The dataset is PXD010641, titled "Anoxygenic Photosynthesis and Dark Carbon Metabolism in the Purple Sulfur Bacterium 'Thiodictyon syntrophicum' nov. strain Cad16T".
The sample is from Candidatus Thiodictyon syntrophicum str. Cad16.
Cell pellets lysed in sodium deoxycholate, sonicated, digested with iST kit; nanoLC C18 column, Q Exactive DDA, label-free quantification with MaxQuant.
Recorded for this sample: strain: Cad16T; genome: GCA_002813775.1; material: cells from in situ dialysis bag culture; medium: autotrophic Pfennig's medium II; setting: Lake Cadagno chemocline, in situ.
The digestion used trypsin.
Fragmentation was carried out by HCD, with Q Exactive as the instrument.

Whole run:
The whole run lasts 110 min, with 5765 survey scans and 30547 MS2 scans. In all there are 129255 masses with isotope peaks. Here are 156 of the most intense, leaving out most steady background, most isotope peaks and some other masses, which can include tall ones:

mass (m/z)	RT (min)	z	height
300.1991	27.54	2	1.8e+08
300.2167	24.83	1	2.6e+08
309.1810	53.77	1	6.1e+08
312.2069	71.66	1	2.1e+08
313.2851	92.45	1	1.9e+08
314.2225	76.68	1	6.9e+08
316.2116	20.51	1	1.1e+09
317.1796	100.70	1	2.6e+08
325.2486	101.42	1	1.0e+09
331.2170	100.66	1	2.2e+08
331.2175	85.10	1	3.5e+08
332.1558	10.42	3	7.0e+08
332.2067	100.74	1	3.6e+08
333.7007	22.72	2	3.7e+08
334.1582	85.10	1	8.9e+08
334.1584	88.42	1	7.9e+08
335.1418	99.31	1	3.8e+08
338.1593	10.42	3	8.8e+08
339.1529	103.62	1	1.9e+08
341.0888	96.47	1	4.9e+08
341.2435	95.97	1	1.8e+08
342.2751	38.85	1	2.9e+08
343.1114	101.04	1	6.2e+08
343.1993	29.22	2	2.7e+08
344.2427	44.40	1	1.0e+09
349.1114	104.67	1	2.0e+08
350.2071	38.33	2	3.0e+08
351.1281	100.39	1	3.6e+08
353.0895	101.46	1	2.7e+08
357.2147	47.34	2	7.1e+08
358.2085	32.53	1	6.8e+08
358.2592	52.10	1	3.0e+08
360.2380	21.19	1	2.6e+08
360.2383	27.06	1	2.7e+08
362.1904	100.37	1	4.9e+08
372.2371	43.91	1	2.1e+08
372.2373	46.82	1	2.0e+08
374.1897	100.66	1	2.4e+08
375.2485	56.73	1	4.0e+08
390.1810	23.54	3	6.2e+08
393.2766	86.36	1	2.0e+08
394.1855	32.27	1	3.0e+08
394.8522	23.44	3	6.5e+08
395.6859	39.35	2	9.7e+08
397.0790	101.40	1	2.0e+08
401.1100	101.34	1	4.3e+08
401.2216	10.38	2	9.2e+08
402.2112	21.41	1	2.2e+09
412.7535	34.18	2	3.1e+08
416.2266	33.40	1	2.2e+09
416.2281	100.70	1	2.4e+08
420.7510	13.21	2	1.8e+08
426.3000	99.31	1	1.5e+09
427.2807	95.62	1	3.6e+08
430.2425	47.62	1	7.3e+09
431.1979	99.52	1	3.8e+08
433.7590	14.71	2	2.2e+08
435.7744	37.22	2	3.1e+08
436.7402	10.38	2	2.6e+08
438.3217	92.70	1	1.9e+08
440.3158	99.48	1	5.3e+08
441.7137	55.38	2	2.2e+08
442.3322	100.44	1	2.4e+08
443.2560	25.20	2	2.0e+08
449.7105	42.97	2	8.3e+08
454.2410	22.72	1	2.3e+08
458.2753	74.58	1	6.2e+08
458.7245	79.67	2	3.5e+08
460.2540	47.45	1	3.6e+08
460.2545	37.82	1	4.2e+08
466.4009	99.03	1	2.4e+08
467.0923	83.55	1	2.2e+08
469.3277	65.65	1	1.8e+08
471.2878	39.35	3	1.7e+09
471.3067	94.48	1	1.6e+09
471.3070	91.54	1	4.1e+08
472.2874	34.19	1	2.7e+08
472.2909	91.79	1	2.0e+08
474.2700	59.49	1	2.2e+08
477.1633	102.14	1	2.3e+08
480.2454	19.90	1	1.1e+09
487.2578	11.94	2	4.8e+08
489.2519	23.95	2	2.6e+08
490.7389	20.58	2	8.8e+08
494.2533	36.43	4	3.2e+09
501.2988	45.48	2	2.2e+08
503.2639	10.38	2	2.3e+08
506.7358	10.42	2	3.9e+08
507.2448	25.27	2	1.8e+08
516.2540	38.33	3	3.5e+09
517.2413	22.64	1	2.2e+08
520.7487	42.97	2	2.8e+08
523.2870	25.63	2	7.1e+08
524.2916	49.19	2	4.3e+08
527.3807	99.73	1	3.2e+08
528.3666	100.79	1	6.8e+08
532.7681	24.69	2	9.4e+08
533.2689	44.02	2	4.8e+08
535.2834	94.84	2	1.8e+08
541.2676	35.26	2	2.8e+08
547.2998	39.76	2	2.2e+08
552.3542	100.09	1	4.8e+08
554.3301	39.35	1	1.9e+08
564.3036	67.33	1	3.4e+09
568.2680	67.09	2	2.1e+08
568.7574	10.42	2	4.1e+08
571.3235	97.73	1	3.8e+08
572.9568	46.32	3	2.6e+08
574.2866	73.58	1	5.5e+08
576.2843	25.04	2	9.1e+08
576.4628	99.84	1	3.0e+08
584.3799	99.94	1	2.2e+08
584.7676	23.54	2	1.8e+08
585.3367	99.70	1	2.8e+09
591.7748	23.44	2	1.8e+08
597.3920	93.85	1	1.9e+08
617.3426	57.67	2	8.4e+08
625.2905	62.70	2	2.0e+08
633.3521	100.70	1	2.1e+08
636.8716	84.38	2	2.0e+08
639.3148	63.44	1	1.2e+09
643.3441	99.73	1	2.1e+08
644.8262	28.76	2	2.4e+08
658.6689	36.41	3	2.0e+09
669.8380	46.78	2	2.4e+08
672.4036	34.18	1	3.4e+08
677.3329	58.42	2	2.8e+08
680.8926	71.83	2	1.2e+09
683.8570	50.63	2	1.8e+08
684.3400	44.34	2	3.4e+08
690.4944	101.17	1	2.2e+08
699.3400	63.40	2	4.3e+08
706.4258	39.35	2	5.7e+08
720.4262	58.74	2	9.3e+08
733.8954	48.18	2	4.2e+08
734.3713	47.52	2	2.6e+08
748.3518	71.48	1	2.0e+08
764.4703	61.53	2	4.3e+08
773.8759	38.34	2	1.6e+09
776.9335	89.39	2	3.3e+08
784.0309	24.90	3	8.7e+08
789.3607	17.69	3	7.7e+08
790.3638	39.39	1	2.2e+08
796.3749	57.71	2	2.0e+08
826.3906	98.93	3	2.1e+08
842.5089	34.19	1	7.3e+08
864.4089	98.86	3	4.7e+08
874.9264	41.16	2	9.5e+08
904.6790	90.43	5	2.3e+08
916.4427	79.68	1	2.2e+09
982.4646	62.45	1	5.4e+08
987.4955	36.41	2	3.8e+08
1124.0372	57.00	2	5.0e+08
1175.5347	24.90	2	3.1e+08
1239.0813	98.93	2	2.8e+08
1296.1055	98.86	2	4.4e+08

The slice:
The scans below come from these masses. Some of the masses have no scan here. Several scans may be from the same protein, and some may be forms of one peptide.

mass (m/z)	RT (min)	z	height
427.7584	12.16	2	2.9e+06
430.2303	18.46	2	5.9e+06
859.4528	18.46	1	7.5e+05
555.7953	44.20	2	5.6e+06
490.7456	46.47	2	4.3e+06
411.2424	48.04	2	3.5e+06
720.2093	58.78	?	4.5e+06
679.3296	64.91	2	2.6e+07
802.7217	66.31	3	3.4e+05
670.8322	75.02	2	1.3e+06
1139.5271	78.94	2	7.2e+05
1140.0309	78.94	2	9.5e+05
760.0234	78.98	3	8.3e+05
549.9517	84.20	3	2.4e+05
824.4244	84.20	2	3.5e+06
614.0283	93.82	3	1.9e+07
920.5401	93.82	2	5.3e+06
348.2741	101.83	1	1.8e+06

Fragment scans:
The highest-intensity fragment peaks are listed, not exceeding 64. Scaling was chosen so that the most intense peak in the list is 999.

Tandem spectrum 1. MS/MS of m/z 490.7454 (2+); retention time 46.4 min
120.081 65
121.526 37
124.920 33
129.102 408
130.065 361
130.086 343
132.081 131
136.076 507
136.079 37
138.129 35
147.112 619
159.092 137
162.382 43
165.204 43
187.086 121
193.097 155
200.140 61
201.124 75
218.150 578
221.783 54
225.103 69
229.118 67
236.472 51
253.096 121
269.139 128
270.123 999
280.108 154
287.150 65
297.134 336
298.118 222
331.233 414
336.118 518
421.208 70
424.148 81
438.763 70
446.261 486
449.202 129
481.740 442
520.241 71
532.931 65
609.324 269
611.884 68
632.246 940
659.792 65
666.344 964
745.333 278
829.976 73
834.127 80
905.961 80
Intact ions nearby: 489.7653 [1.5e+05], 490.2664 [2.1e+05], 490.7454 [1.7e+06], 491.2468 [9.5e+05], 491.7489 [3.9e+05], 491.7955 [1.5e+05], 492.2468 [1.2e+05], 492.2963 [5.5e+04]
Peptide: QWGYDLAK
Reliability: almost certain
Interpreted peaks:
- 129.102: y1-H2O
- 130.086: y1-NH3
- 136.076: Imm-Y
- 147.112: y1
- 159.092: Imm-W
- 200.140: y2-H2O
- 201.124: y2-NH3
- 218.150: y2
- 229.118: int(DL)
- 287.150: a2
- 297.134: b2-H2O
- 298.118: b2-NH3
- 331.233: y3
- 336.118: int(GYD)
- 446.261: y4
- 449.202: int(GYDL)
- 481.740: precursor-H2O^2
- 609.324: y5
- 632.246: b5-H2O
- 666.344: y6
- 745.333: b6-H2O

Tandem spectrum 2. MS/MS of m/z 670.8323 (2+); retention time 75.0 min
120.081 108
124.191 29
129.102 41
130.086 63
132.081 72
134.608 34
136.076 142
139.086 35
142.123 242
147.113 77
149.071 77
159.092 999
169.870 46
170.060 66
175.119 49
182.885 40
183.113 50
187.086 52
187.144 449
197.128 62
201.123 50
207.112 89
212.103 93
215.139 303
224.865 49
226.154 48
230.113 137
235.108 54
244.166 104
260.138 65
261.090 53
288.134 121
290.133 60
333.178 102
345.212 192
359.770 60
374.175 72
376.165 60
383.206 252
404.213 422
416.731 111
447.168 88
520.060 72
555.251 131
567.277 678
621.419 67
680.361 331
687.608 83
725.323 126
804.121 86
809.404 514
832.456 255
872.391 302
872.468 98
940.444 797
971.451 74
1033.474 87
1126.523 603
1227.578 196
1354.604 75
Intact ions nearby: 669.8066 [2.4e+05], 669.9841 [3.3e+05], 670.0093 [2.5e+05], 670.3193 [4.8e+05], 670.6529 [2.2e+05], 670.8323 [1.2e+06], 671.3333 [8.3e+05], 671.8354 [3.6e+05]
Peptide: ITWMEIYAGEK
Reliability: almost certain
Interpreted peaks:
- 129.102: y1-H2O
- 130.086: y1-NH3
- 136.076: Imm-Y
- 147.113: y1
- 159.092: Imm-W
- 187.144: a2
- 197.128: b2-H2O
- 207.112: int(YA-CO)
- 215.139: b2
- 235.108: int(YA)
- 260.138: int(TW-CO)
- 261.090: int(ME)
- 288.134: int(TW)
- 333.178: y3
- 374.175: int(MEI)
- 383.206: b3-H2O
- 404.213: y4
- 447.168: int(WME)
- 555.251: y9-NH3^2
- 567.277: y5
- 680.361: y6
- 809.404: y7
- 940.444: y8
- 1126.523: y9
- 1227.578: y10

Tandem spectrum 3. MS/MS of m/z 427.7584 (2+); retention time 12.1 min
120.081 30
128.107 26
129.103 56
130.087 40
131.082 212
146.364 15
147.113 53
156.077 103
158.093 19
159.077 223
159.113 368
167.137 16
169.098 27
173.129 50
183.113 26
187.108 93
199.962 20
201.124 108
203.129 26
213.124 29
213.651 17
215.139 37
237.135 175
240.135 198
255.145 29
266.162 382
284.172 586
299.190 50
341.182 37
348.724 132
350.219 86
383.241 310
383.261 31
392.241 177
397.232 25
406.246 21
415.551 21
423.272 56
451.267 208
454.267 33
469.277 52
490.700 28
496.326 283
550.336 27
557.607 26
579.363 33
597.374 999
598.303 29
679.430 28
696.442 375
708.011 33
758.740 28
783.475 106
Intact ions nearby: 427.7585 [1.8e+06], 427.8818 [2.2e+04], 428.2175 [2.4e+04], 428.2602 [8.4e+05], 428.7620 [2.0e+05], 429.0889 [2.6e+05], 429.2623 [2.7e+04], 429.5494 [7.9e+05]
Peptide: ASVTLVHK
Reliability: almost certain
Interpreted peaks:
- 129.103: y1-H2O
- 130.087: y1-NH3
- 131.082: a2
- 147.113: y1
- 159.077: b2
- 159.113: int(SV-CO)
- 169.098: int(SV-H2O)
- 173.129: int(VT-CO)
- 183.113: int(VT-H2O)
- 187.108: int(SV)
- 201.124: int(VT)
- 215.139: int(TL)
- 237.135: int(VH)
- 240.135: b3-H2O
- 266.162: y2-H2O
- 284.172: y2
- 299.190: y5^2
- 341.182: b4-H2O
- 348.724: y6^2
- 350.219: int(LVH)
- 383.241: y3
- 392.241: y7^2
- 451.267: int(TLVH)
- 454.267: b5-H2O
- 496.326: y4
- 579.363: y5-H2O
- 597.374: y5
- 696.442: y6
- 783.475: y7

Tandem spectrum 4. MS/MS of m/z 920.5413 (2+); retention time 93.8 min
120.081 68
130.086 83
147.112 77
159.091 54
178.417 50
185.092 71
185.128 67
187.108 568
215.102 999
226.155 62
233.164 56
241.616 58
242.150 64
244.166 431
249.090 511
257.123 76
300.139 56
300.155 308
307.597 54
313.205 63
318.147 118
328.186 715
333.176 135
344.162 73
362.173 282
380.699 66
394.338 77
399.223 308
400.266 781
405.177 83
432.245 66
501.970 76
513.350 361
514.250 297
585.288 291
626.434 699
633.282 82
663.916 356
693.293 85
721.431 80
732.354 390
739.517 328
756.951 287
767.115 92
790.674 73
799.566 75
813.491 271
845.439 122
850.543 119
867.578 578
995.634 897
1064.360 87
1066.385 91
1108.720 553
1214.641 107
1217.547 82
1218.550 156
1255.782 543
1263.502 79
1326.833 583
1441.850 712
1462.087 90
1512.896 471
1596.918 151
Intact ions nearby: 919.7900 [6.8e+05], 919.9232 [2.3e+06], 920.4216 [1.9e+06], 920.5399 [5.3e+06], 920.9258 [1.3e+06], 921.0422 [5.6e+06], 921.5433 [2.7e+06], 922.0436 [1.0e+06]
Peptide: DVIADAFLQQILLRPK
Reliability: almost certain
Interpreted peaks:
- 120.081: Imm-F
- 130.086: y1-NH3
- 147.112: y1
- 185.128: int(IA)
- 187.108: a2
- 215.102: b2
- 226.155: y2-H2O
- 242.150: int(LQ)
- 244.166: y2
- 257.123: int(QQ)
- 300.155: int(IAD)
- 328.186: b3
- 399.223: b4
- 400.266: y3
- 405.177: int(ADAF)
- 513.350: y4
- 514.250: b5
- 585.288: b6
- 626.434: y5
- 663.916: y11^2
- 721.431: y12^2
- 732.354: b7
- 739.517: y6
- 756.951: y13^2
- 813.491: y14^2
- 845.439: b8
- 850.543: y7-NH3
- 867.578: y7
- 995.634: y8
- 1108.720: y9
- 1214.641: b11
- 1255.782: y10
- 1326.833: y11
- 1441.850: y12
- 1512.896: y13
- 1596.918: b14

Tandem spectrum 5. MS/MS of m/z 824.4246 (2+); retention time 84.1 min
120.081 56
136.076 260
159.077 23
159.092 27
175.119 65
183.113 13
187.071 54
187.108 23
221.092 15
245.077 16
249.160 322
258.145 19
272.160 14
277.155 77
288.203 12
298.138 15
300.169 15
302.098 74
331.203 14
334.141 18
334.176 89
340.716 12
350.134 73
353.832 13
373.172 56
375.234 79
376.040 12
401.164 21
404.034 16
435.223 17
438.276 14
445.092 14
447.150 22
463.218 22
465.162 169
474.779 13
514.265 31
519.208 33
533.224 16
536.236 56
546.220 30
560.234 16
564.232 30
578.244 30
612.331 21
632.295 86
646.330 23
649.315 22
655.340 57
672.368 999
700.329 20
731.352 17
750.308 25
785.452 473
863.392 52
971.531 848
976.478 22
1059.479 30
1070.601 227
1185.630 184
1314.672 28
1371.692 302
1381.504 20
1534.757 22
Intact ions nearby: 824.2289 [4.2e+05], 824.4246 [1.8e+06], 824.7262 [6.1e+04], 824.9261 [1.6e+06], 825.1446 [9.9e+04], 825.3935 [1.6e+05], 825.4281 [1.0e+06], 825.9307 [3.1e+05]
Peptide: IYGEDVWLPAESLR
Reliability: almost certain
Interpreted peaks:
- 136.076: Imm-Y
- 159.077: int(GE-CO)
- 159.092: Imm-W
- 175.119: y1
- 187.071: int(GE)
- 221.092: int(YG)
- 245.077: int(ED)
- 249.160: a2
- 277.155: b2
- 288.203: y2
- 298.138: int(PAE)
- 300.169: int(WL)
- 302.098: int(GED)
- 334.176: b3
- 350.134: int(YGE)
- 375.234: y3
- 401.164: int(GEDV)
- 435.223: a4
- 463.218: b4
- 465.162: int(YGED)
- 514.265: int(DVWL)
- 560.234: b5-H2O
- 578.244: b5
- 655.340: y6-NH3
- 672.368: y6
- 785.452: y7
- 863.392: b7
- 971.531: y8
- 976.478: b8
- 1070.601: y9
- 1185.630: y10
- 1314.672: y11
- 1371.692: y12
- 1534.757: y13

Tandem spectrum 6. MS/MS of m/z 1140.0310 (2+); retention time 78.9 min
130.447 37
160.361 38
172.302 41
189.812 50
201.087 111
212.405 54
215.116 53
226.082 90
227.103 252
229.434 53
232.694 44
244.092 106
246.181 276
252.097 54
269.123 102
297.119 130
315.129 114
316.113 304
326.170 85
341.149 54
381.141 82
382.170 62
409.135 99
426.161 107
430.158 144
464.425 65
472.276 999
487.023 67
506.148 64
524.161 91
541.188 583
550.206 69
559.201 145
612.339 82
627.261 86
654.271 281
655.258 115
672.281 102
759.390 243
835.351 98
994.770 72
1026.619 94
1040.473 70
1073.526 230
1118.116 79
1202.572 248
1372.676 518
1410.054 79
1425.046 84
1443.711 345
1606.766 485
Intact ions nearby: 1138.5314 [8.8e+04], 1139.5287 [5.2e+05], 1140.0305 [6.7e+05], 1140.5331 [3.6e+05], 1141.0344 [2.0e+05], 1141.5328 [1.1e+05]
Peptide: ENAEDIYAGIEWQEGTPEVK isolated at M+1
Reliability: almost certain
Interpreted peaks:
- 201.087: int(AE)
- 226.082: b2-H2O
- 227.103: int(PE)
- 244.092: b2
- 246.181: y2
- 297.119: b3-H2O
- 315.129: b3
- 316.113: int(AED)
- 326.170: int(PEV)
- 426.161: b4-H2O
- 430.158: int(NAED)
- 472.276: y4
- 541.188: b5-H2O
- 559.201: b5
- 612.339: y6-H2O
- 654.271: b6-H2O
- 655.258: b6-NH3
- 672.281: b6
- 759.390: y7
- 835.351: b7
- 1073.526: y9
- 1202.572: y10
- 1372.676: y12
- 1443.711: y13
- 1606.766: y14

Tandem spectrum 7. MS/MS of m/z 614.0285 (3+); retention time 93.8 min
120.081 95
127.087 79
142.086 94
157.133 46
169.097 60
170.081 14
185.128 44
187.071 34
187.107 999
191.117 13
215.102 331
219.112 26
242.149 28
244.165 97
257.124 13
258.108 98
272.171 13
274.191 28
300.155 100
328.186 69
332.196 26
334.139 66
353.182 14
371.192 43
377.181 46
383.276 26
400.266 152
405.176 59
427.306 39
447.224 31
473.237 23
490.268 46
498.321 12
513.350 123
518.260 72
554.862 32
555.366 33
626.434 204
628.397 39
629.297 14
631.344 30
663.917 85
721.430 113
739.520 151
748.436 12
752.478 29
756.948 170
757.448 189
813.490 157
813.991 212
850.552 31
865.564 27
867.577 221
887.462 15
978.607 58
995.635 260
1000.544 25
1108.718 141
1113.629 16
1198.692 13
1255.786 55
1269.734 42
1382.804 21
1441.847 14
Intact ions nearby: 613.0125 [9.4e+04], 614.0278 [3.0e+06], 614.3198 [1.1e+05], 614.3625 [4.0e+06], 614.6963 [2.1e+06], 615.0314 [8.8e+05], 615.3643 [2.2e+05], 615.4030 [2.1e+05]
The same neutral mass as scan 4, at another charge and at about the same time. The peaks in common include scan 4's y8, y9, y10, y11^2, y12, y12^2, y13^2 and y14^2.
Peptide: DVIADAFLQQILLRPK
Reliability: almost certain
Interpreted peaks:
- 120.081: Imm-F
- 157.133: int(IA-CO)
- 185.128: int(IA)
- 187.071: int(AD)
- 187.107: a2
- 191.117: int(AF-CO)
- 215.102: b2
- 219.112: int(AF)
- 242.149: int(LQ)
- 244.165: y2
- 257.124: int(QQ)
- 258.108: int(ADA)
- 300.155: int(IAD)
- 328.186: b3
- 332.196: int(AFL)
- 334.139: int(DAF)
- 371.192: int(IADA)
- 383.276: int(LLR)
- 400.266: y3
- 405.176: int(ADAF)
- 447.224: int(DAFL)
- 498.321: y8^2
- 513.350: y4
- 554.862: y9^2
- 555.366: y9^2 M+1
- 626.434: y5
- 628.397: y10^2
- 663.917: y11^2
- 721.430: y12^2
- 739.520: y6
- 748.436: y13-NH3^2
- 756.948: y13^2
- 757.448: y13^2 M+1
- 813.490: y14^2
- 813.991: y14^2 M+1
- 850.552: y7-NH3
- 867.577: y7
- 978.607: y8-NH3
- 995.635: y8
- 1108.718: y9
- 1255.786: y10
- 1441.847: y12

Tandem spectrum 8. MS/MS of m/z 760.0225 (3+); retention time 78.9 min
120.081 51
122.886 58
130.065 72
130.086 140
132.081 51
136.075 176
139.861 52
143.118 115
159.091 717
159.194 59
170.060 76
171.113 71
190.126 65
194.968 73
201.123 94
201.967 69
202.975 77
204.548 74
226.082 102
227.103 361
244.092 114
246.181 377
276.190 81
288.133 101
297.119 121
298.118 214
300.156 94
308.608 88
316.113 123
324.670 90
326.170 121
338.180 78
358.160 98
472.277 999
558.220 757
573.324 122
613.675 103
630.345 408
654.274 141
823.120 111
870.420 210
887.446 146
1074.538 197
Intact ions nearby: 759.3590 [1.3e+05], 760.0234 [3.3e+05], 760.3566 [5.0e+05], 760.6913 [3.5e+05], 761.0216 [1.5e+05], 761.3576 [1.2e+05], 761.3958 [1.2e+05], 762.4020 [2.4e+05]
Peptide: ENAEDIYAGIEWQEGTPEVK
Reliability: highly likely
Interpreted peaks:
- 130.086: y1-NH3
- 136.075: Imm-Y
- 143.118: int(GI-CO)
- 159.091: Imm-W
- 171.113: int(GI)
- 226.082: b2-H2O
- 227.103: int(PE)
- 244.092: b2
- 246.181: y2
- 297.119: b3-H2O
- 300.156: int(GIE)
- 316.113: int(AED)
- 326.170: int(PEV)
- 358.160: int(EDI)
- 472.277: y4
- 573.324: y5
- 630.345: y6
- 654.274: b6-H2O
- 870.420: y8-NH3
- 887.446: y8

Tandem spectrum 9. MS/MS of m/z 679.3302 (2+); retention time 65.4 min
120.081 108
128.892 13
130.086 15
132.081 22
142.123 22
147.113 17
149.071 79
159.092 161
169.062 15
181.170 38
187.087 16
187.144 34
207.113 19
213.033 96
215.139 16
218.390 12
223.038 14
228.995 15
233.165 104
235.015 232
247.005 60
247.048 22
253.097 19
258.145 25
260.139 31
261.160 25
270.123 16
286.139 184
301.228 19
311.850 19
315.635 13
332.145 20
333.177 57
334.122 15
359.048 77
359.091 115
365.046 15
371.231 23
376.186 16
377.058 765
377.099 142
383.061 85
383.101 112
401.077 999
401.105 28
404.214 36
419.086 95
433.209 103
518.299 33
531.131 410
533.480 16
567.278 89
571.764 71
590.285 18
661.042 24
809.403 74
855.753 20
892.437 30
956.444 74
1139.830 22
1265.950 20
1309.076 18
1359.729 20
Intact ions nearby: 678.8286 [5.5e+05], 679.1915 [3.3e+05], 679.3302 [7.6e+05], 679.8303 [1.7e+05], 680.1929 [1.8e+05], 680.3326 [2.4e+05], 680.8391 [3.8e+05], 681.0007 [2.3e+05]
Peptide: ITWM[Oxidation]EIYAGEK isolated at M+1
Reliability: highly likely
Interpreted peaks:
- 130.086: y1-NH3
- 147.113: y1
- 159.092: Imm-W
- 187.144: a2
- 215.139: b2
- 258.145: y2-H2O
- 333.177: y3
- 404.214: y4
- 567.278: y5
- 571.764: y9^2
- 809.403: y7
- 892.437: y8-CH4SO
- 956.444: y8

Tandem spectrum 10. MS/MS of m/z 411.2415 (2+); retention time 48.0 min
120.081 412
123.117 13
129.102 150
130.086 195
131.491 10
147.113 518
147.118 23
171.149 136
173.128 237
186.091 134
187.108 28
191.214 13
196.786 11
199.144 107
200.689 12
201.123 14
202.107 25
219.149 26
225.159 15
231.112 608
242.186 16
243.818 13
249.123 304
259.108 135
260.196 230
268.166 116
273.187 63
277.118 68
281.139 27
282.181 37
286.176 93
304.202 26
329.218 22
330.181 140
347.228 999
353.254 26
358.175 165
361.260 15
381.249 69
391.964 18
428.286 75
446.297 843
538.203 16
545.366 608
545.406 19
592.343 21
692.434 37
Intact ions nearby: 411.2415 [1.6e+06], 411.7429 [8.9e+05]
Peptide: EFVVSIK
Reliability: almost certain
Interpreted peaks:
- 120.081: Imm-F
- 129.102: y1-H2O
- 130.086: y1-NH3
- 147.113: y1
- 171.149: int(VV-CO)
- 173.128: int(SI-CO)
- 187.108: int(VS)
- 199.144: int(VV)
- 201.123: int(SI)
- 242.186: y2-H2O
- 249.123: a2
- 259.108: b2-H2O
- 260.196: y2
- 268.166: int(VVS-H2O)
- 273.187: y5^2
- 277.118: b2
- 286.176: int(VVS)
- 329.218: y3-H2O
- 347.228: y3
- 358.175: b3-H2O
- 428.286: y4-H2O
- 446.297: y4
- 545.366: y5
- 692.434: y6

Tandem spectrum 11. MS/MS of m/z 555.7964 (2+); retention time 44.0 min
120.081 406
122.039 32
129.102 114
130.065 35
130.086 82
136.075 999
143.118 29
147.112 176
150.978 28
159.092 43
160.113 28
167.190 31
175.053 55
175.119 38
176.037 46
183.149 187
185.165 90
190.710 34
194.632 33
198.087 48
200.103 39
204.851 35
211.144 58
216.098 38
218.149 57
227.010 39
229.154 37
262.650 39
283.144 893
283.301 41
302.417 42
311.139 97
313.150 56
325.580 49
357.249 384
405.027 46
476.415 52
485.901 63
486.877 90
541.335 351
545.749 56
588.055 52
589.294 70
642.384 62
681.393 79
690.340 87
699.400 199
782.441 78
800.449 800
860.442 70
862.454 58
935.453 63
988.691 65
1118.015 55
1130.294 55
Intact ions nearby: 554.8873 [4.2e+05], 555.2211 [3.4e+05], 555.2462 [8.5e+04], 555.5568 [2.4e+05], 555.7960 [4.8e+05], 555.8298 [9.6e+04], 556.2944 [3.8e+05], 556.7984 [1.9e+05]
Peptide: YFTGTPSPLK
Reliability: almost certain
Interpreted peaks:
- 120.081: Imm-F
- 129.102: y1-H2O
- 130.086: y1-NH3
- 136.075: Imm-Y
- 147.112: y1
- 183.149: int(PL-CO)
- 211.144: int(PL)
- 283.144: a2
- 311.139: b2
- 357.249: y3
- 541.335: y5
- 642.384: y6
- 681.393: y7-H2O
- 699.400: y7
- 782.441: y8-H2O
- 800.449: y8

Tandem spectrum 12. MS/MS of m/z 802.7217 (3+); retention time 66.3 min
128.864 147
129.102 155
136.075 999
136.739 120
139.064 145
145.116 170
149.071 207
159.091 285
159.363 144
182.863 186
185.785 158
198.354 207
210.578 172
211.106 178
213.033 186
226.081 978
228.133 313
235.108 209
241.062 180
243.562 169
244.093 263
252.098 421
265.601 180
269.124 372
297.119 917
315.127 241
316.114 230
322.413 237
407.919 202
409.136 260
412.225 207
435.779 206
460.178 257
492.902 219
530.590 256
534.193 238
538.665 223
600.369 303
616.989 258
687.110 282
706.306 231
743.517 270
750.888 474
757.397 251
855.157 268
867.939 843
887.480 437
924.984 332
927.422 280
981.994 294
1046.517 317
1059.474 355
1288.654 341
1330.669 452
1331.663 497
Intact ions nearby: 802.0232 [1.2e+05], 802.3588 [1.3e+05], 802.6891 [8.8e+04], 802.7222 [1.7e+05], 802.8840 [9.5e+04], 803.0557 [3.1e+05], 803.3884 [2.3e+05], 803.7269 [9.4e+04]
Peptide: ENAEDIYAGIEWQEGTPEVKK
Reliability: highly likely
Interpreted peaks:
- 129.102: y1-H2O
- 136.075: Imm-Y
- 159.091: Imm-W
- 226.081: b2-H2O
- 235.108: int(YA)
- 244.093: b2
- 297.119: b3-H2O
- 315.127: b3
- 316.114: int(AED)
- 600.369: y5
- 750.888: y13^2
- 867.939: y15^2
- 887.480: y8
- 981.994: y17^2
- 1046.517: y18^2
- 1059.474: b10-NH3
- 1330.669: y11
- 1331.663: y11 M+1

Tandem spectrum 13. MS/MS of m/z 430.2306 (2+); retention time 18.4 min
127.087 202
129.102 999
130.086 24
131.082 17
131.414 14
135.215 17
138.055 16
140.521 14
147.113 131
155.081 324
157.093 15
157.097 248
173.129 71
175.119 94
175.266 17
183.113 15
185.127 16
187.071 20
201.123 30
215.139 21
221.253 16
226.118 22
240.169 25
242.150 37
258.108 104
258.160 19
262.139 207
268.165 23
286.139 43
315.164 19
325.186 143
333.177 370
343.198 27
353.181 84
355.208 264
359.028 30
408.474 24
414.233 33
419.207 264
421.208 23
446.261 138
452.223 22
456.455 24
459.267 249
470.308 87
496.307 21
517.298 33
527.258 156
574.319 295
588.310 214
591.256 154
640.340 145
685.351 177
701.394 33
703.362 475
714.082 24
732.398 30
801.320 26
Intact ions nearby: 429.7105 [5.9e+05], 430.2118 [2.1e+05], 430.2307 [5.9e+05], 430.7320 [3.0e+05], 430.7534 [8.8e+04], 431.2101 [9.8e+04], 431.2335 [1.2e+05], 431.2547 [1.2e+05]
Peptide: GVEGAIADK
Reliability: almost certain
Interpreted peaks:
- 129.102: a2
- 130.086: y1-NH3
- 147.113: y1
- 157.097: b2
- 185.127: int(AI)
- 187.071: int(EG)
- 242.150: int(GAI)
- 258.108: int(EGA)
- 262.139: y2
- 286.139: b3
- 315.164: y3-H2O
- 333.177: y3
- 446.261: y4
- 517.298: y5
- 574.319: y6
- 685.351: y7-H2O
- 703.362: y7
Apparently also in the isolation window: GPLGDPM[Oxidation]R (2+, m/z 429.71): b2 155.081, y1 175.119, b3 268.165, b4 325.186, y3 419.207, y5 591.256

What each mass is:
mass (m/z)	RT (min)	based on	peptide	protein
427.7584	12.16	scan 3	ASVTLVHK	Isocitrate dehydrogenase [NADP] (A0A2K8U3R7)
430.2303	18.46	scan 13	GVEGAIADK	Isocitrate dehydrogenase [NADP] (A0A2K8U3R7)
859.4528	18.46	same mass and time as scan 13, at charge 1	GVEGAIADK	Isocitrate dehydrogenase [NADP] (A0A2K8U3R7)
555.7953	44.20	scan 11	YFTGTPSPLK	Isocitrate dehydrogenase [NADP] (A0A2K8U3R7)
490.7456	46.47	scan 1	QWGYDLAK	Isocitrate dehydrogenase [NADP] (A0A2K8U3R7)
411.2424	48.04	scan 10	EFVVSIK	Isocitrate dehydrogenase [NADP] (A0A2K8U3R7)
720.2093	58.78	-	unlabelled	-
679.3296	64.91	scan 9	ITWM[Oxidation]EIYAGEK isolated at M+1	Isocitrate dehydrogenase [NADP] (A0A2K8U3R7)
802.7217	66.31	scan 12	ENAEDIYAGIEWQEGTPEVKK	Isocitrate dehydrogenase [NADP] (A0A2K8U3R7)
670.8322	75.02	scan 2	ITWMEIYAGEK	Isocitrate dehydrogenase [NADP] (A0A2K8U3R7)
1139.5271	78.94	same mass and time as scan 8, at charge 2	ENAEDIYAGIEWQEGTPEVK	Isocitrate dehydrogenase [NADP] (A0A2K8U3R7)
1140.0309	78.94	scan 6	ENAEDIYAGIEWQEGTPEVK isolated at M+1	Isocitrate dehydrogenase [NADP] (A0A2K8U3R7)
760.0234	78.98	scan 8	ENAEDIYAGIEWQEGTPEVK	Isocitrate dehydrogenase [NADP] (A0A2K8U3R7)
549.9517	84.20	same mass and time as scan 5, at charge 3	IYGEDVWLPAESLR	Isocitrate dehydrogenase [NADP] (A0A2K8U3R7)
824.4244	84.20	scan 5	IYGEDVWLPAESLR	Isocitrate dehydrogenase [NADP] (A0A2K8U3R7)
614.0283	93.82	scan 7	DVIADAFLQQILLRPK	Isocitrate dehydrogenase [NADP] (A0A2K8U3R7)
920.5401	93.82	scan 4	DVIADAFLQQILLRPK	Isocitrate dehydrogenase [NADP] (A0A2K8U3R7)
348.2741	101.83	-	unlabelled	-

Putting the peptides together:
- Scans 1, 2, 3, 4, 5, 6, 7, 8, 9, 10, 11, 12 and 13: 10 peptides of Isocitrate dehydrogenase [NADP] (THSYN_03915, A0A2K8U3R7, Candidatus Thiodictyon). These scans cover residues 65-75, 79-92, 96-102, 135-144, 156-176, 225-232, 245-252, 281-296 and 381-389 of its 418 residues.